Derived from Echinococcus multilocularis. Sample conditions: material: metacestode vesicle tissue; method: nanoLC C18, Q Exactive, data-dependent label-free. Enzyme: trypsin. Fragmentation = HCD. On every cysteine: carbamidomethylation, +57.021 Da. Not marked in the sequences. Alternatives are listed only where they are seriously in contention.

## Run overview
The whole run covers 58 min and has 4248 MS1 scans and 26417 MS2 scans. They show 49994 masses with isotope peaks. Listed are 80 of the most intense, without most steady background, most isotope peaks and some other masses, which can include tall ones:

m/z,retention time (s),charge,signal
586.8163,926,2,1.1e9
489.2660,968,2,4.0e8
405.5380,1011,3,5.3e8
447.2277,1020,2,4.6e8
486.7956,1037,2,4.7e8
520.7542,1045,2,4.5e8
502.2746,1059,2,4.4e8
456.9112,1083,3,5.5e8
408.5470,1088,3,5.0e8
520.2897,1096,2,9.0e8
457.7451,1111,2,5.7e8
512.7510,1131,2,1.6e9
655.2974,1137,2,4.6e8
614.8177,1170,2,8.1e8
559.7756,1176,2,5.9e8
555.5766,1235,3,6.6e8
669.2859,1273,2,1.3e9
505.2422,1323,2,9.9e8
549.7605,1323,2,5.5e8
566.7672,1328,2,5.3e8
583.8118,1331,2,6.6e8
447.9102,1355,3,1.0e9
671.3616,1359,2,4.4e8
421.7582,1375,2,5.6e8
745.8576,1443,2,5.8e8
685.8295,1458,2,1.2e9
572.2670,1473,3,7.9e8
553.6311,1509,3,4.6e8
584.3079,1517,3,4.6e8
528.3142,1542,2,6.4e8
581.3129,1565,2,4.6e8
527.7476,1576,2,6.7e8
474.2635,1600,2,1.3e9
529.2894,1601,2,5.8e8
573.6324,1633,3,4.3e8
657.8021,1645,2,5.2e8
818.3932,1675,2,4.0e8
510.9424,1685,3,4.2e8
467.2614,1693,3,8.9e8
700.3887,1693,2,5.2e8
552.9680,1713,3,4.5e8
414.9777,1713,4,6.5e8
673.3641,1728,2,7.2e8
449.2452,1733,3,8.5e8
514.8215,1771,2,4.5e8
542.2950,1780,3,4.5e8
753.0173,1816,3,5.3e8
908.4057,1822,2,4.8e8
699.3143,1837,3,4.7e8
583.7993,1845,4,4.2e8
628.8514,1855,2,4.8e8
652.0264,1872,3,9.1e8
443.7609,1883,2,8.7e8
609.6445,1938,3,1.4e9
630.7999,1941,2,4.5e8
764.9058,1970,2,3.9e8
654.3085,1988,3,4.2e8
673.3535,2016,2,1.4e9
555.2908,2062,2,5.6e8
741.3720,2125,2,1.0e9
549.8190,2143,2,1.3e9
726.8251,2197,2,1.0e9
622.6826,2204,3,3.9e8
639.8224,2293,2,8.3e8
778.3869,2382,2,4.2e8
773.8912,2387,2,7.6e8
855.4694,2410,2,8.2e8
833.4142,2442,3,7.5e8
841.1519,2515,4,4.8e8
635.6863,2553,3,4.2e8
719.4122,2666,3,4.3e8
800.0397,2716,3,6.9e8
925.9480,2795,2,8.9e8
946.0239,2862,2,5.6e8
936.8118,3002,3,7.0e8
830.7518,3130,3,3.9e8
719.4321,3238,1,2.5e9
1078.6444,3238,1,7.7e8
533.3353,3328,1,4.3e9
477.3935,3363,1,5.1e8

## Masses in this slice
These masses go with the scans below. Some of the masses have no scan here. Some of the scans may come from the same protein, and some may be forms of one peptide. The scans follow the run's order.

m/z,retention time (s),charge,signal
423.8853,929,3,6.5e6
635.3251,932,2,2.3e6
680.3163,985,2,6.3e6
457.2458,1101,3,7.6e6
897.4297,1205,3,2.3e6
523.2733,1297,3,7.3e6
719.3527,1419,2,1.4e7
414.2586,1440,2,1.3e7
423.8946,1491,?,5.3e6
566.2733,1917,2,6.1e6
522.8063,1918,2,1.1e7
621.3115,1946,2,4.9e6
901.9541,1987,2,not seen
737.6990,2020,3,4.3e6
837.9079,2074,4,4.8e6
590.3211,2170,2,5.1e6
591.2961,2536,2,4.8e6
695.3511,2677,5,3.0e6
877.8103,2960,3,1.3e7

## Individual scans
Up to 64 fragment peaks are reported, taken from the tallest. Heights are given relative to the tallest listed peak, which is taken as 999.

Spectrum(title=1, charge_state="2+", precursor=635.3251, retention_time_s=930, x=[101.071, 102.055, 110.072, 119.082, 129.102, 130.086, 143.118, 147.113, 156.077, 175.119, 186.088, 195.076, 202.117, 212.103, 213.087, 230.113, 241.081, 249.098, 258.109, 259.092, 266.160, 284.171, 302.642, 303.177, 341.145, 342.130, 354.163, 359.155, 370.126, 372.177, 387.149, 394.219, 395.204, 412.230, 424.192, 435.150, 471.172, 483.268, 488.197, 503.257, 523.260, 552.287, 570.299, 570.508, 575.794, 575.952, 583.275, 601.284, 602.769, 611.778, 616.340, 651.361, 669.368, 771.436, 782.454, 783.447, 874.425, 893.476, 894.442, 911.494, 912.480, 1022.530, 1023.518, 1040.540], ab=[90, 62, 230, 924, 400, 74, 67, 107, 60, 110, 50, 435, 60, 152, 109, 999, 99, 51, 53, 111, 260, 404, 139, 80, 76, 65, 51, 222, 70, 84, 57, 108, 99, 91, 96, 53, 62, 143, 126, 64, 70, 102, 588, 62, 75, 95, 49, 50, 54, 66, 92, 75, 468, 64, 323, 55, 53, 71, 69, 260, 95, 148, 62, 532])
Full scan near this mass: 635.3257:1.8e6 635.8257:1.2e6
First choice: TQEELVSAQHK
Estimated confidence: secure, 99%
Also possible: n/a
Peak labels: 101.07 Q immonium, 102.06 E immonium, 110.07 H immonium, 129.10 y1-H2O, 130.09 y1-NH3, 147.11 y1, 202.12 a2, 212.10 b2-H2O, 213.09 b2-NH3, 230.11 b2, 241.08 int(EE-H2O), 258.11 int(QE), 259.09 int(EE), 266.16 y2-H2O, 284.17 y2, 341.15 b3-H2O, 342.13 b3-NH3, 354.16 int(EEL-H2O), 359.16 b3, 372.18 int(EEL), 387.15 int(QEE), 394.22 y3-H2O, 395.20 y3-NH3, 412.23 y3, 424.19 int(SAQH), 471.17 b4-NH3, 483.27 y4, 488.20 b4, 552.29 y5-H2O, 570.30 y5, 575.79 y10-H2O++, 583.28 b5-H2O, 601.28 b5, 651.36 y6-H2O, 669.37 y6, 782.45 y7, 893.48 y8-H2O, 911.49 y8, 1022.53 y9-H2O, 1023.52 y9-NH3, 1040.54 y9

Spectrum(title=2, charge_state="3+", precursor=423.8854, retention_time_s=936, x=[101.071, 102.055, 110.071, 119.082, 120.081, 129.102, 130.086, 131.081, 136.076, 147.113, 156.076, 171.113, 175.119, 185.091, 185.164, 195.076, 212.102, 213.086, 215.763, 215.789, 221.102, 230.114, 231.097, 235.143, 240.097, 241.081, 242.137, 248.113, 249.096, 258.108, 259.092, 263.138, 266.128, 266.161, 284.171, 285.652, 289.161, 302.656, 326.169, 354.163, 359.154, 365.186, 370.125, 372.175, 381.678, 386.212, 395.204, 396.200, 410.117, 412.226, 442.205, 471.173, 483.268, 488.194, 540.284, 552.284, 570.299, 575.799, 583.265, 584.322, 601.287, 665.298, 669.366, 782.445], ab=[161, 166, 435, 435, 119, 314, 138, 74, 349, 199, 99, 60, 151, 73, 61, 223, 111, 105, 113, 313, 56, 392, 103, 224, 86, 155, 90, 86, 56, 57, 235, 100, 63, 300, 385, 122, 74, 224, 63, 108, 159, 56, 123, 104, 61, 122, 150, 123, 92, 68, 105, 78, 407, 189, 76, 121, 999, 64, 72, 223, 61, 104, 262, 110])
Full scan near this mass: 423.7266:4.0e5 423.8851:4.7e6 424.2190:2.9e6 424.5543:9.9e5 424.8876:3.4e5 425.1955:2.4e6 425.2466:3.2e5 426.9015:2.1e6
Same neutral mass as scan 1, in a different charge state and at about the same time. The peaks in common include scan 1's b5, y1, y2, y3, y4, y5, y6 and y7.
First choice: TQEELVSAQHK
Estimated confidence: secure, 99%
Also possible: n/a
Peak labels: 101.07 Q immonium, 102.06 E immonium, 110.07 H immonium, 129.10 y1-H2O, 130.09 y1-NH3, 147.11 y1, 212.10 b2-H2O, 213.09 b2-NH3, 230.11 b2, 231.10 int(EE-CO), 240.10 int(QE-H2O), 241.08 int(EE-H2O), 242.14 y4++, 258.11 int(QE), 259.09 int(EE), 266.16 y2-H2O, 284.17 y2, 285.65 y5++, 354.16 int(EEL-H2O), 359.15 b3, 372.18 int(EEL), 395.20 y3-NH3, 412.23 y3, 471.17 b4-NH3, 483.27 y4, 488.19 b4, 552.28 y5-H2O, 570.30 y5, 575.80 y10-H2O++, 583.27 b5-H2O, 601.29 b5, 669.37 y6, 782.45 y7

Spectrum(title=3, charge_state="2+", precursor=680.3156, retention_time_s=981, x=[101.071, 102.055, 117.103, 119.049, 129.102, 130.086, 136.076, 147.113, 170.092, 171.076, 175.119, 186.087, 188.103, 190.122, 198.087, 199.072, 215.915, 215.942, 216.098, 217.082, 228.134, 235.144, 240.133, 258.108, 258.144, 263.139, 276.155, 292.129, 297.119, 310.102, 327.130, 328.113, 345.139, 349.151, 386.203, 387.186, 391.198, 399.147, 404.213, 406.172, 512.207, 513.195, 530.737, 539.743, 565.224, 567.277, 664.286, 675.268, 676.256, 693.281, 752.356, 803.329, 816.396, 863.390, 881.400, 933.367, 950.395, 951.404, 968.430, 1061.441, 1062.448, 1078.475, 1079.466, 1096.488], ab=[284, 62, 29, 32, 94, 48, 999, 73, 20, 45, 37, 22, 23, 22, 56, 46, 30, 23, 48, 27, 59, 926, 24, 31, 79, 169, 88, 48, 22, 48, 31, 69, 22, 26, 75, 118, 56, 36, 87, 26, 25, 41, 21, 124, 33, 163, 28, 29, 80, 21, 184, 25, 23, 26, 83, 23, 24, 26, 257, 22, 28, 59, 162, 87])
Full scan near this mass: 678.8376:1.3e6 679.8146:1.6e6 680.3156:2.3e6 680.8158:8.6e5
First choice: YVQSEANYQEK picked at isotope +1
Estimated confidence: secure, 99%
Also possible: n/a
Peak labels: 101.07 Q immonium, 102.06 E immonium, 129.10 y1-H2O, 130.09 y1-NH3, 136.08 Y immonium, 147.11 y1, 186.09 int(AN), 188.10 int(QS-CO), 198.09 int(QS-H2O), 199.07 int(SE-H2O), 216.10 int(QS), 217.08 int(SE), 228.13 int(VQ), 235.14 a2, 258.11 int(QE), 258.14 y2-H2O, 263.14 b2, 276.16 y2, 292.13 int(YQ), 327.13 int(QSE-H2O), 345.14 int(QSE), 349.15 int(ANY), 386.20 y3-H2O, 387.19 y3-NH3, 391.20 b3, 404.21 y3, 406.17 int(NYQ), 539.74 y9-H2O++, 567.28 y4, 752.36 y6, 863.39 y7-H2O, 881.40 y7, 951.40 y8-NH3, 968.43 y8, 1078.48 y9-H2O, 1079.47 y9-NH3, 1096.49 y9

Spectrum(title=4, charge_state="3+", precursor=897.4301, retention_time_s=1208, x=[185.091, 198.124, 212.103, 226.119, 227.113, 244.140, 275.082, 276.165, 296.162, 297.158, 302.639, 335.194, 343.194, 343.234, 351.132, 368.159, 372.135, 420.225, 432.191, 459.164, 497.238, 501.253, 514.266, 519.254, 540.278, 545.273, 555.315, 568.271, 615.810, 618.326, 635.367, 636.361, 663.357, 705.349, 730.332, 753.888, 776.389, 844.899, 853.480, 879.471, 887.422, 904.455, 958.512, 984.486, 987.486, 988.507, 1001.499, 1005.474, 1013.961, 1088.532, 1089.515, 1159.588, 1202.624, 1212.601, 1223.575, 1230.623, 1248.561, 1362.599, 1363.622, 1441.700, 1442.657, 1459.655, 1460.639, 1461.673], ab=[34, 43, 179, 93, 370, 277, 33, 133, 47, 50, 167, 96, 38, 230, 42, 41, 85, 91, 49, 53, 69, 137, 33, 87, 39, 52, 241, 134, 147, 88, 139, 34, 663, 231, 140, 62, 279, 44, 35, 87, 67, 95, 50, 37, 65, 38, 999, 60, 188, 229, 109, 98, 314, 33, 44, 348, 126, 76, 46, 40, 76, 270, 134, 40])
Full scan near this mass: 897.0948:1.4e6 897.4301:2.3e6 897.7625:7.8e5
First choice: SRPPPQPPTSNAPNCSPQASVNETR picked at isotope +1
Estimated confidence: secure, 99%
Also possible: n/a
Peak labels: 185.09 int(SP), 198.12 int(PQ-CO), 212.10 int(PN), 226.12 int(PQ), 227.11 b2-NH3, 244.14 b2, 275.08 int(NC), 276.17 y2, 296.16 int(PPT), 297.16 int(PQA), 372.14 int(PNC), 420.23 b8-H2O++, 459.16 int(PNCS), 497.24 int(PPTSN), 501.25 y9++, 514.27 b10-H2O++, 519.25 y4, 568.27 int(PPTSNA), 615.81 b12++, 618.33 y5, 635.37 a6, 663.36 b6, 705.35 y6, 730.33 y13++, 776.39 y7, 844.90 b16++, 887.42 y8-NH3, 904.46 y8, 958.51 b9, 984.49 y9-NH3, 1001.50 y9, 1013.96 y19++, 1088.53 y10, 1159.59 b11, 1202.62 a12, 1212.60 b12-H2O, 1223.58 y23++, 1230.62 b12, 1248.56 y11, 1362.60 y12, 1441.70 b14, 1459.66 y13

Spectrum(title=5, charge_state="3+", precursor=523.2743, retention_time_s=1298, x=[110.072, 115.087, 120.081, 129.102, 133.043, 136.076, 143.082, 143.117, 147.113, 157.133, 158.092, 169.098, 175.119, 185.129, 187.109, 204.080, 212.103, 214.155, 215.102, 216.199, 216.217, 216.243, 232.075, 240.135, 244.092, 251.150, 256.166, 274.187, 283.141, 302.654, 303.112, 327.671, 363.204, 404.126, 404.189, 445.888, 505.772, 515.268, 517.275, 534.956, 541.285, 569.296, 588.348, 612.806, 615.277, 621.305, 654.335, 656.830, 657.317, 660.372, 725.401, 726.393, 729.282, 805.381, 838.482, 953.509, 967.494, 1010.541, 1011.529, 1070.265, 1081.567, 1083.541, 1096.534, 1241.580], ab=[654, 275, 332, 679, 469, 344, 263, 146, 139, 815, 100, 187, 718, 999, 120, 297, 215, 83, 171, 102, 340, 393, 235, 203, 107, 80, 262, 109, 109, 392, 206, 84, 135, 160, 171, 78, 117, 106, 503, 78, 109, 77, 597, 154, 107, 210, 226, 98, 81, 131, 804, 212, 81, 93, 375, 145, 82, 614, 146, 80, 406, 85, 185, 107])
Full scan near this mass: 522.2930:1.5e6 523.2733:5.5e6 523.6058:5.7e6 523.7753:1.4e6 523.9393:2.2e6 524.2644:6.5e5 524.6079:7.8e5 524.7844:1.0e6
First choice: LAAACAGDIHSQVVR
Estimated confidence: secure, 99%
Also possible: n/a
Peak labels: 110.07 H immonium, 115.09 int(AA-CO), 133.04 C(cam) immonium, 143.08 int(AA), 157.13 a2, 158.09 y1-NH3, 175.12 y1, 185.13 b2, 204.08 int(AC-CO), 232.08 int(AC), 244.09 int(AGD), 251.15 int(IH), 256.17 b3, 274.19 y2, 303.11 int(AAC), 363.20 y6++, 404.13 int(CAGD), 505.77 y9++, 517.28 p-H2O+++, 541.29 y10++, 588.35 y5, 621.31 y11++, 656.83 y12++, 725.40 y6, 838.48 y7, 953.51 y8, 1010.54 y9, 1081.57 y10
Likely also present: VDEKEELAHLNDR [z=3] - 215.10 b2, 404.19 y3, 654.34 y5, 967.49 y8, 1096.53 y9

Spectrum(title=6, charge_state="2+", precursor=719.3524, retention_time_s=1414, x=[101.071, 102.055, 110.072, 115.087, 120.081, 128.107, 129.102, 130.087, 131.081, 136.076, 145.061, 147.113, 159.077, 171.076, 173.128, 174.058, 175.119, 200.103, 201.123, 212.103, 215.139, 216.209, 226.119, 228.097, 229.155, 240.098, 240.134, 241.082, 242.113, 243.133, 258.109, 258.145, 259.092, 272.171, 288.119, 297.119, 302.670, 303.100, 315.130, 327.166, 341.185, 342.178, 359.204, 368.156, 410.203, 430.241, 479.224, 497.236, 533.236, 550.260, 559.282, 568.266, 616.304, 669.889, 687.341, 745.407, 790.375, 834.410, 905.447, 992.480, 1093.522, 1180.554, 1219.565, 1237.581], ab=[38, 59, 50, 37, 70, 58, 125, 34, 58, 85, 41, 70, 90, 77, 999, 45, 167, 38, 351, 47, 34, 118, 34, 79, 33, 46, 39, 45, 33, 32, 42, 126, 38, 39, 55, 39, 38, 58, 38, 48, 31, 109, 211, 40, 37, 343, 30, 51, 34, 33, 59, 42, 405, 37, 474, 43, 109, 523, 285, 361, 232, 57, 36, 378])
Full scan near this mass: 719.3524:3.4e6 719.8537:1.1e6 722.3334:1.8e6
First choice: SIGSTSAFAGEAPSR
Estimated confidence: secure, 99%
Also possible: n/a
Peak labels: 102.06 E immonium, 120.08 F immonium, 131.08 int(SA-CO), 145.06 int(GS), 159.08 int(SA), 173.13 a2, 175.12 y1, 201.12 b2, 240.10 int(AGE-H2O), 240.13 b3-H2O, 258.11 int(AGE), 258.15 b3, 327.17 b4-H2O, 342.18 y3-NH3, 359.20 y3, 430.24 y4, 559.28 y5, 616.30 y6, 687.34 y7, 834.41 y8, 905.45 y9, 992.48 y10, 1093.52 y11, 1180.55 y12, 1219.57 y13-H2O, 1237.58 y13

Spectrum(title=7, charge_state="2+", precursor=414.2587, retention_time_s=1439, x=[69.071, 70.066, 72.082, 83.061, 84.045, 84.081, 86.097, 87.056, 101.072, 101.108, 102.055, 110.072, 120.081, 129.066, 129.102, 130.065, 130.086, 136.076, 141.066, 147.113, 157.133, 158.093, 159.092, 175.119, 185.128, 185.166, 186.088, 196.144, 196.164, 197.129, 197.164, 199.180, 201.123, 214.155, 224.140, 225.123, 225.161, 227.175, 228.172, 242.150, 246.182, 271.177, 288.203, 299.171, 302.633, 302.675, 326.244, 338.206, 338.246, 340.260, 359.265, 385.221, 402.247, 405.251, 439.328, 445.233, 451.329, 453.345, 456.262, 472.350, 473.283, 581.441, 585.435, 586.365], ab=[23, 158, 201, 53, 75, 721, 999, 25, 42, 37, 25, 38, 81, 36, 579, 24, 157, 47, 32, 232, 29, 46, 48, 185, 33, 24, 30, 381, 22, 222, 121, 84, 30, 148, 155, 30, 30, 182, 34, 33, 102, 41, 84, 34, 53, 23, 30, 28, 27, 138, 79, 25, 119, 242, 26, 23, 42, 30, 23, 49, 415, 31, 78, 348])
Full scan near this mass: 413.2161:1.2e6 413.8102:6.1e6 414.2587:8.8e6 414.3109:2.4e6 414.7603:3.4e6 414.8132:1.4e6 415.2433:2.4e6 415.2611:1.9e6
First choice: QLIANLR
Estimated confidence: secure, 99%
Also possible: n/a
Peak labels: 84.05 Q-NH3 immonium, 86.10 L/I immonium, 87.06 N immonium, 101.07 a1, 158.09 y1-NH3, 175.12 y1, 214.16 a2, 224.14 b2-H2O, 225.12 b2-NH3, 242.15 b2, 271.18 y2-NH3, 288.20 y2, 299.17 int(IAN), 338.21 b3-NH3, 385.22 y3-NH3, 402.25 y3, 405.25 p-H2O++, 473.28 y4, 586.37 y5
Likely also present: KIIILVK [z=2] - 147.11 y1, 246.18 y2, 359.27 y3, 472.35 y4, 581.44 b5, 585.44 y5

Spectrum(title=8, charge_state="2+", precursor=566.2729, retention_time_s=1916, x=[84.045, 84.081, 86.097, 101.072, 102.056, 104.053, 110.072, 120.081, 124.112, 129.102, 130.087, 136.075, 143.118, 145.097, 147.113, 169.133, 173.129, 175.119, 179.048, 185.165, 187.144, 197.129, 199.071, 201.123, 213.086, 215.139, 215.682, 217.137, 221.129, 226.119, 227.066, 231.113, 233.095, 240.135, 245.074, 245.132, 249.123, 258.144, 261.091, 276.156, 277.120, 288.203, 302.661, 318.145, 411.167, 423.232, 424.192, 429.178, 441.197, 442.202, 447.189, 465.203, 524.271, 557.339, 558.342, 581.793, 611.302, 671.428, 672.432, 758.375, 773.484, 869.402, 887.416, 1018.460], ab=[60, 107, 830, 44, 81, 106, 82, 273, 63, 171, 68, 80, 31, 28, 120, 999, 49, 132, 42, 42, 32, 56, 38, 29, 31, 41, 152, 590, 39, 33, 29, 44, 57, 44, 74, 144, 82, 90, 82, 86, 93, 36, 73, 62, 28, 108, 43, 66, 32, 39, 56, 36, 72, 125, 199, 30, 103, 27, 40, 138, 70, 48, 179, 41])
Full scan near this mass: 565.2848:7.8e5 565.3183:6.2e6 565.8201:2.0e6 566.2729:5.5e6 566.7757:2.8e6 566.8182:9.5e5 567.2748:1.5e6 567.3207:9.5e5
First choice: LMEFSTFEK
Estimated confidence: secure, 99%
Also possible: n/a
Peak labels: 84.05 E-H2O immonium, 84.08 K-NH3 immonium, 86.10 L/I immonium, 102.06 E immonium, 104.05 M immonium, 120.08 F immonium, 129.10 y1-H2O, 130.09 y1-NH3, 147.11 y1, 217.14 a2, 221.13 int(TF-CO), 231.11 int(TF-H2O), 233.10 int(ME-CO), 245.13 b2, 249.12 int(TF), 258.14 y2-H2O, 261.09 int(ME), 276.16 y2, 277.12 int(EF), 423.23 y3, 465.20 int(EFST), 524.27 y4, 611.30 y5, 758.38 y6, 869.40 y7-H2O, 887.42 y7, 1018.46 y8

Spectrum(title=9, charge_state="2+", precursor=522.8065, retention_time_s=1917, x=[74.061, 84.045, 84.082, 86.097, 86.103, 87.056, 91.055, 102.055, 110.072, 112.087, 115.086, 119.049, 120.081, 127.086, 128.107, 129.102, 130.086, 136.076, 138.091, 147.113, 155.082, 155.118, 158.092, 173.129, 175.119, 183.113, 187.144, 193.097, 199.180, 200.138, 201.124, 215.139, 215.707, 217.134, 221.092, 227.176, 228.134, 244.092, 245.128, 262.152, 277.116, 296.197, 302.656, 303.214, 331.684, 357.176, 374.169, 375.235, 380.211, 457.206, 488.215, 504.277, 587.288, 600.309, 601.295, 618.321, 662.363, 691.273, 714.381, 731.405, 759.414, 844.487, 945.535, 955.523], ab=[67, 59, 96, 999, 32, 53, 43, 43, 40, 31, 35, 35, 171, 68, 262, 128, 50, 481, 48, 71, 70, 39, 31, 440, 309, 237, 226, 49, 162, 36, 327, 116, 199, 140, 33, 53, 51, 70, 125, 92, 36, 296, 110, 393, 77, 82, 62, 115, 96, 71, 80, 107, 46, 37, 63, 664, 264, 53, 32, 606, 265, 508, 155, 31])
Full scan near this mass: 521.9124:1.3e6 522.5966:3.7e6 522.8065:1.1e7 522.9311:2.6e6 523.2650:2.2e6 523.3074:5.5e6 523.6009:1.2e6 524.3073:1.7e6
First choice: VTLLNELSR
Estimated confidence: secure, 99%
Also possible: n/a
Peak labels: 74.06 T immonium, 84.05 E-H2O immonium, 86.10 L/I immonium, 87.06 N immonium, 102.06 E immonium, 112.09 R-NH3 immonium, 158.09 y1-NH3, 173.13 a2, 175.12 y1, 183.11 b2-H2O, 187.14 int(TL-CO), 199.18 int(LL-CO), 200.14 int(LN-CO), 201.12 b2, 215.14 int(TL), 227.18 int(LL), 228.13 int(LN), 244.09 int(NE), 245.13 y2-NH3, 262.15 y2, 296.20 b3-H2O, 357.18 int(LNE), 375.24 y3, 504.28 y4, 600.31 y5-H2O, 601.30 y5-NH3, 618.32 y5, 714.38 y6-NH3, 731.41 y6, 844.49 y7, 945.54 y8

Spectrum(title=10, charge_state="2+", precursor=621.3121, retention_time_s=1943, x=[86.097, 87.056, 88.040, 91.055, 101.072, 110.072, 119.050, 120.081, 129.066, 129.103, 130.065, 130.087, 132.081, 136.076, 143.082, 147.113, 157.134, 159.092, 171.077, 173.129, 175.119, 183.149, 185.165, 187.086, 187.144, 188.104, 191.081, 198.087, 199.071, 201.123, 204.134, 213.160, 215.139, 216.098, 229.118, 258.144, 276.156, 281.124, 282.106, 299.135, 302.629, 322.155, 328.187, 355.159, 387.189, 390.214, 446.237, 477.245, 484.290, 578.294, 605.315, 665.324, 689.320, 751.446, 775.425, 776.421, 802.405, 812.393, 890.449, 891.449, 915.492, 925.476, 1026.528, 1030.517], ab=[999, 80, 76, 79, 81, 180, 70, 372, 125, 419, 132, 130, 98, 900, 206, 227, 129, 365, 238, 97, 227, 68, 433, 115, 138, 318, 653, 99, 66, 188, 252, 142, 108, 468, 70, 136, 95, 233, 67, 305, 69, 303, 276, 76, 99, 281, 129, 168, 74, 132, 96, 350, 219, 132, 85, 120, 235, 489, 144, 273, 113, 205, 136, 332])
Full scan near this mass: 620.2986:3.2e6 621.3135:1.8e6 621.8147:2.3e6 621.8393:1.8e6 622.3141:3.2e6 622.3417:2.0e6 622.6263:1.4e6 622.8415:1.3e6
First choice: NTTLFSTSWGK
Estimated confidence: secure, 99%
Also possible: n/a
Peak labels: 86.10 L/I immonium, 87.06 a1, 120.08 F immonium, 129.10 y1-H2O, 130.09 y1-NH3, 147.11 y1, 159.09 W immonium, 188.10 a2, 198.09 b2-H2O, 199.07 b2-NH3, 204.13 y2, 216.10 b2, 299.14 b3-H2O, 390.21 y3, 477.25 y4, 578.29 y5, 665.32 y6, 812.39 y7, 925.48 y8, 1026.53 y9
Likely also present: LVDLLNEGVDR [z=2] - 175.12 y1, 213.16 b2, 328.19 b3, 446.24 y4, 689.32 y6, 802.41 y7, 915.49 y8, 1030.52 y9

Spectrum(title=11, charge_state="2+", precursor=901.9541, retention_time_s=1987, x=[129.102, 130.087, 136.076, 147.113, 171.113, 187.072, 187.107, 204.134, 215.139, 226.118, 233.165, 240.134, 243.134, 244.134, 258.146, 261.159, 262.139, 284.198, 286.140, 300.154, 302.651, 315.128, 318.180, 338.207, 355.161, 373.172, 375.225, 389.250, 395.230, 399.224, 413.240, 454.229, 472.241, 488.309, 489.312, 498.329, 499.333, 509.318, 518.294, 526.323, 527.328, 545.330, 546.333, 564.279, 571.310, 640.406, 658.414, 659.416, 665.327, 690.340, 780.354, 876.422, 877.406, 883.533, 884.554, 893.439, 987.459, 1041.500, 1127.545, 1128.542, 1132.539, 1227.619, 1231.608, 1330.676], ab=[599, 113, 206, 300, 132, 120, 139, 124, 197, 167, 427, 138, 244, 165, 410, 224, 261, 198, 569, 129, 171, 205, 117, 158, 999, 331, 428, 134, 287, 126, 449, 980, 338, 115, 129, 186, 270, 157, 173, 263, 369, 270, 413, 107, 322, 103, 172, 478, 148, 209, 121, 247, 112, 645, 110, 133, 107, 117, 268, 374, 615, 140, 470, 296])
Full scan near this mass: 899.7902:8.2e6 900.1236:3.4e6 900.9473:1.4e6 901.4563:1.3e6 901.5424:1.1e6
First choice: FLGEQVSFLDTCKEK picked at isotope +2
Estimated confidence: probable, 90%
Also possible: n/a
Peak labels: 129.10 y1-H2O, 130.09 y1-NH3, 147.11 y1, 233.17 a2, 258.15 y2-H2O, 261.16 b2, 318.18 b3, 564.28 y4, 665.33 y5, 780.35 y6, 893.44 y7, 1127.55 y9, 1128.54 y9 isotope

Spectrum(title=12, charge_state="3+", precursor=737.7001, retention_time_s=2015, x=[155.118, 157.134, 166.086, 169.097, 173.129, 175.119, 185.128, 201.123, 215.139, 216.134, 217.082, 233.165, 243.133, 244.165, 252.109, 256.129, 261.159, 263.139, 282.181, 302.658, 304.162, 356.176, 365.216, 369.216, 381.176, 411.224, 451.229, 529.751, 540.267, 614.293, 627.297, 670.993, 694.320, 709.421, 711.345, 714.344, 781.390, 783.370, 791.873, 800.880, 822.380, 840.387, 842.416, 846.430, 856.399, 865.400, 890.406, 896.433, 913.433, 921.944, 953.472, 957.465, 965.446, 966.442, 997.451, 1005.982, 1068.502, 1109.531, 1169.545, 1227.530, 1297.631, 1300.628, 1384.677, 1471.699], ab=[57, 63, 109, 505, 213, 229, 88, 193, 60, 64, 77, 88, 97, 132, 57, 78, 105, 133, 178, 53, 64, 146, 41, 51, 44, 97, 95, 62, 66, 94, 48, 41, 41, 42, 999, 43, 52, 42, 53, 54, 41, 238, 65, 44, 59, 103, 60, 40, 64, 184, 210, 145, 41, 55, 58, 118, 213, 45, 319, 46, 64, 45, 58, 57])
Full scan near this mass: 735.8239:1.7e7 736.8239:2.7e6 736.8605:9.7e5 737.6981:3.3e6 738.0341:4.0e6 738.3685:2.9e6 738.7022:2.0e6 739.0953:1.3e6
First choice: LSPALEESSKTDLEPYFER
Estimated confidence: secure, 99%
Also possible: n/a
Peak labels: 157.13 int(AL-CO), 169.10 int(PA), 173.13 a2, 175.12 y1, 185.13 int(AL), 201.12 b2, 215.14 int(LE-CO), 216.13 int(SK), 217.08 int(ES), 243.13 int(LE), 256.13 int(SPA), 282.18 int(PAL), 304.16 y2, 356.18 y5++, 369.22 b4, 411.22 int(PALE), 451.23 y3, 540.27 int(PALEE), 614.29 y4, 627.30 int(PALEES), 670.99 y17+++, 694.32 y5-NH3, 711.35 y5, 791.87 y13-H2O++, 800.88 y13++, 822.38 y6-H2O, 840.39 y6, 856.40 y14-H2O++, 865.40 y14++, 896.43 b9-H2O, 913.43 y15-NH3++, 921.94 y15++, 953.47 y7, 957.47 y16++, 1005.98 y17++, 1068.50 y8, 1169.55 y9, 1297.63 y10, 1384.68 y11, 1471.70 y12

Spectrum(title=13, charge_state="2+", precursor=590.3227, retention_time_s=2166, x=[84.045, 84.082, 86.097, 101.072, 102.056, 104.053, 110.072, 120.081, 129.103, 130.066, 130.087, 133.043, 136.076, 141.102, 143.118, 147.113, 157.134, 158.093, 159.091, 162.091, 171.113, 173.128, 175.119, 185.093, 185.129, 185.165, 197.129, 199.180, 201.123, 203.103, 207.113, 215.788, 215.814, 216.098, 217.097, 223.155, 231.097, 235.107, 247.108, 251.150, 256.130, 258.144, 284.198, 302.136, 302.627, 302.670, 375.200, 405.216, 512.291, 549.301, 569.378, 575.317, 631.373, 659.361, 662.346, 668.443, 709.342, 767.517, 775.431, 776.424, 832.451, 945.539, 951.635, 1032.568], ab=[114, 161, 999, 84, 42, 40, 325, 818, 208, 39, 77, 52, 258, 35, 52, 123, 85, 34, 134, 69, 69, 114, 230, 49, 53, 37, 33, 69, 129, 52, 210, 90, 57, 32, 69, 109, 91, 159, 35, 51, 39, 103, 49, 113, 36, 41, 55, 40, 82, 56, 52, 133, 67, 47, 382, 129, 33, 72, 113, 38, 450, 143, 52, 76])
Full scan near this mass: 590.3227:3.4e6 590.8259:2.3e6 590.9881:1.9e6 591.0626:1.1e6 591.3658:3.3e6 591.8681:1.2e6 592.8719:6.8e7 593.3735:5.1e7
First choice: FSLGLSSLAER
Estimated confidence: secure, 99%
Also possible: n/a
Peak labels: 84.05 E-H2O immonium, 86.10 L/I immonium, 102.06 E immonium, 120.08 F immonium, 143.12 int(LG-CO), 157.13 int(LA-CO), 158.09 y1-NH3, 171.11 int(LG), 173.13 int(SL-CO), 175.12 y1, 185.13 int(LA), 201.12 int(SL), 207.11 a2, 217.10 b2-H2O, 235.11 b2, 258.14 int(SLG), 284.20 int(LGL), 375.20 y3, 405.22 b4, 575.32 y5, 662.35 y6, 775.43 y7, 832.45 y8, 945.54 y9, 1032.57 y10

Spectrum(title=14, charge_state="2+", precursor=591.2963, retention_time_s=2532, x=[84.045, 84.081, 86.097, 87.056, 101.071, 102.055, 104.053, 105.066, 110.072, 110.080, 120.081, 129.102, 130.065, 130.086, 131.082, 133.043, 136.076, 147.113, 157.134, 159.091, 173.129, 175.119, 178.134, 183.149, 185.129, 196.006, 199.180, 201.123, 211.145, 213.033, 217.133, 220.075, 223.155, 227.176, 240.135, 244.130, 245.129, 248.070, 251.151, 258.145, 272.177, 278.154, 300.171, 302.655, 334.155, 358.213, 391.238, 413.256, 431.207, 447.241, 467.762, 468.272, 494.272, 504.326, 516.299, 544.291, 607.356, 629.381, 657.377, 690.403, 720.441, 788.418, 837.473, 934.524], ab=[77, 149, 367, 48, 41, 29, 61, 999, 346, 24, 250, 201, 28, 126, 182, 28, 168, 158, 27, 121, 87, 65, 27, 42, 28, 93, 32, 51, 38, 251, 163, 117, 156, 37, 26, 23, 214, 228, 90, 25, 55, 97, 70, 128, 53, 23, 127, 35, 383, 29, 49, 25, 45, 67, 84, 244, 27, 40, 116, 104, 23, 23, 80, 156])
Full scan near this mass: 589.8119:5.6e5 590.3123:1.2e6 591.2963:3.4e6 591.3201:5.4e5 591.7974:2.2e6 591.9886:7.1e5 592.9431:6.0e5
First choice: SCPFWILMK
Estimated confidence: secure, 99%
Also possible: n/a
Peak labels: 84.08 K-NH3 immonium, 86.10 L/I immonium, 104.05 M immonium, 120.08 F immonium, 129.10 y1-H2O, 130.09 y1-NH3, 133.04 C(cam) immonium, 147.11 y1, 159.09 W immonium, 220.08 a2, 248.07 b2, 278.15 y2, 391.24 y3, 413.26 int(WIL), 431.21 int(PFW), 447.24 int(FWI), 467.76 y7++, 504.33 y4, 544.29 int(PFWI), 657.38 int(PFWIL), 690.40 y5, 788.42 int(PFWILM), 837.47 y6, 934.52 y7

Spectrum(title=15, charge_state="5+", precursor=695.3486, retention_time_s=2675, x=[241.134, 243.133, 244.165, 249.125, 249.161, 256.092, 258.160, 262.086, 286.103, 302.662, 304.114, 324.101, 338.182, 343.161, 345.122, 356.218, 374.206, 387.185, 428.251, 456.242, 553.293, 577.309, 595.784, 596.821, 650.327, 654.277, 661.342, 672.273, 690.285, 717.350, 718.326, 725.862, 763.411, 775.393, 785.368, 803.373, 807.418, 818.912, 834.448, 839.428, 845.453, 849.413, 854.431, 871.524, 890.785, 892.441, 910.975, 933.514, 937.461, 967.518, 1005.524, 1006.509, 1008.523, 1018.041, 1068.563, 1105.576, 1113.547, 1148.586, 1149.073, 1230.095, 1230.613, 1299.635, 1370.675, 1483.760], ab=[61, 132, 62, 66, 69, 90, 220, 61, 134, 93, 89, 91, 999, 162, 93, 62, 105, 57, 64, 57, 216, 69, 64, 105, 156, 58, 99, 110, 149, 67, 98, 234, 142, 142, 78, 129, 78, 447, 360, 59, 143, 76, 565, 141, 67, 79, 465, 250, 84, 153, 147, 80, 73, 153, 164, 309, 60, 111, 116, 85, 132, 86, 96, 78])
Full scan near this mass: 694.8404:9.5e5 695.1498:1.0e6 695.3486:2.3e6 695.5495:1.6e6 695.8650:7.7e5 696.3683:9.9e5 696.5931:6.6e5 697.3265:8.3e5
First choice: SSELDSALPLYCTTILASVEEVRPHIHDYR picked at isotope +1
Estimated confidence: secure, 99%
Also possible: n/a
Peak labels: 243.13 int(EL), 262.09 int(CT), 286.10 b3-H2O, 304.11 b3, 324.10 int(YC), 338.18 y2, 374.21 int(PLY), 387.19 int(LDSA), 596.82 y9++, 661.34 y10++, 717.35 y11-NH3++, 725.86 y11++, 775.39 y12++, 785.37 b8-H2O, 803.37 b8, 818.91 y13++, 854.43 y14++, 910.98 y15++, 937.46 y7, 967.52 y16++, 1018.04 y17++, 1068.56 y18++, 1148.59 y19++

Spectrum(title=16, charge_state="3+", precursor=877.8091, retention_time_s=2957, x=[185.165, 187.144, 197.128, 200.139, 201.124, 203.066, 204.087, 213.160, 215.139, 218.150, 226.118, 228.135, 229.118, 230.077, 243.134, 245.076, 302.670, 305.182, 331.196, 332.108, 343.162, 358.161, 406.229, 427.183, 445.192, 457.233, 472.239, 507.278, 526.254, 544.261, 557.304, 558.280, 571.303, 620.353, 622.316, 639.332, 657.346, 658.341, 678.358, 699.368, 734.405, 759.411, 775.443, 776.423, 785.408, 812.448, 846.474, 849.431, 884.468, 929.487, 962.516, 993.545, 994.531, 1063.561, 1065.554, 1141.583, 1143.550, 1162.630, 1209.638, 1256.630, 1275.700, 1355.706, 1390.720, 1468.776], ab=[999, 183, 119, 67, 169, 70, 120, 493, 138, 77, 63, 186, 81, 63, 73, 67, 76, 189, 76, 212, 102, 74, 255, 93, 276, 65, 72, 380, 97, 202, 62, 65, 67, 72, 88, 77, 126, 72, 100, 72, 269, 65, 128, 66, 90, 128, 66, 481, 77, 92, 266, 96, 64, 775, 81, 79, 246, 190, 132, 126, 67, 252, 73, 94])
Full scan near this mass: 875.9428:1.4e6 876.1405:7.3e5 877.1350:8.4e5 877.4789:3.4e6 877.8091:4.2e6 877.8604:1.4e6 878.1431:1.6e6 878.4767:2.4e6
First choice: VLSDELVQLDKDLVTLDNITTSAK picked at isotope +1
Estimated confidence: secure, 99%
Also possible: n/a
Peak labels: 185.17 a2, 187.14 int(TL-CO), 197.13 int(TL-H2O), 200.14 y2-H2O, 201.12 y2-NH3, 203.07 int(SD), 213.16 b2, 215.14 int(TL), 218.15 y2, 228.14 int(VQ), 229.12 int(LD), 230.08 int(DN), 243.13 int(EL), 245.08 int(DE), 305.18 y3, 332.11 int(SDE), 343.16 int(LDN), 358.16 int(DEL), 406.23 y4, 445.19 int(LSDE), 472.24 int(LDKD), 507.28 y5, 526.25 b5-H2O, 544.26 b5, 620.35 y6, 639.33 b6-H2O, 657.35 b6, 678.36 b12++, 734.41 y7, 849.43 y8, 884.47 b8, 929.49 y17-NH3++, 962.52 y9, 1063.56 y10, 1162.63 y11, 1209.64 y22++, 1275.70 y12, 1355.71 b12, 1468.78 b13

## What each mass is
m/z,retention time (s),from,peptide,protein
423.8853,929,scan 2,TQEELVSAQHK,RhoGAP domain containing protein (A0A068Y5H5)
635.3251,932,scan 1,TQEELVSAQHK,RhoGAP domain containing protein (A0A068Y5H5)
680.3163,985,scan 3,YVQSEANYQEK picked at isotope +1,RhoGAP domain containing protein (A0A068Y5H5)
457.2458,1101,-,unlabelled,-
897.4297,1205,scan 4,SRPPPQPPTSNAPNCSPQASVNETR picked at isotope +1,RhoGAP domain containing protein (A0A068Y5H5)
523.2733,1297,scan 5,LAAACAGDIHSQVVR,Transmembrane gtpase mfn mitofusin 1 fzo (A0A087W143)
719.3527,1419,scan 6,SIGSTSAFAGEAPSR,RhoGAP domain containing protein (A0A068Y5H5)
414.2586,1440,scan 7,QLIANLR,RhoGAP domain containing protein (A0A068Y5H5)
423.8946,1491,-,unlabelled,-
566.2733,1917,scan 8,LMEFSTFEK,Transmembrane gtpase mfn mitofusin 1 fzo (A0A087W143)
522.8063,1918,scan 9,VTLLNELSR,RhoGAP domain containing protein (A0A068Y5H5)
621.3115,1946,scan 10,NTTLFSTSWGK,RhoGAP domain containing protein (A0A068Y5H5)
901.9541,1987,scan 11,FLGEQVSFLDTCKEK picked at isotope +2,RhoGAP domain containing protein (A0A068Y5H5)
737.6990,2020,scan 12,LSPALEESSKTDLEPYFER,Transmembrane gtpase mfn mitofusin 1 fzo (A0A087W143)
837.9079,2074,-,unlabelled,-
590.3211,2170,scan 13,FSLGLSSLAER,Transmembrane gtpase mfn mitofusin 1 fzo (A0A087W143)
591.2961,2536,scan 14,SCPFWILMK,RhoGAP domain containing protein (A0A068Y5H5)
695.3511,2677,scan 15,SSELDSALPLYCTTILASVEEVRPHIHDYR picked at isotope +1,RhoGAP domain containing protein (A0A068Y5H5)
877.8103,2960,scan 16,VLSDELVQLDKDLVTLDNITTSAK picked at isotope +1,Transmembrane gtpase mfn mitofusin 1 fzo (A0A087W143)

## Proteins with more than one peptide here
- Scans 1, 2, 3, 4, 6, 7, 9, 10, 11, 14 and 15: 10 peptides of RhoGAP domain containing protein (A0A068Y5H5). These scans cover residues 14-43, 49-59, 68-87, 95-101, 156-175, 179-193, 200-214 and 401-425 of its 666 residues.
- Scans 5, 8, 12, 13 and 16: 5 peptides of Transmembrane gtpase mfn mitofusin 1 fzo (EmuJ_000203900, A0A087W143). These scans cover residues 66-84, 358-366, 503-517, 572-582 and 728-751 of its 777 residues.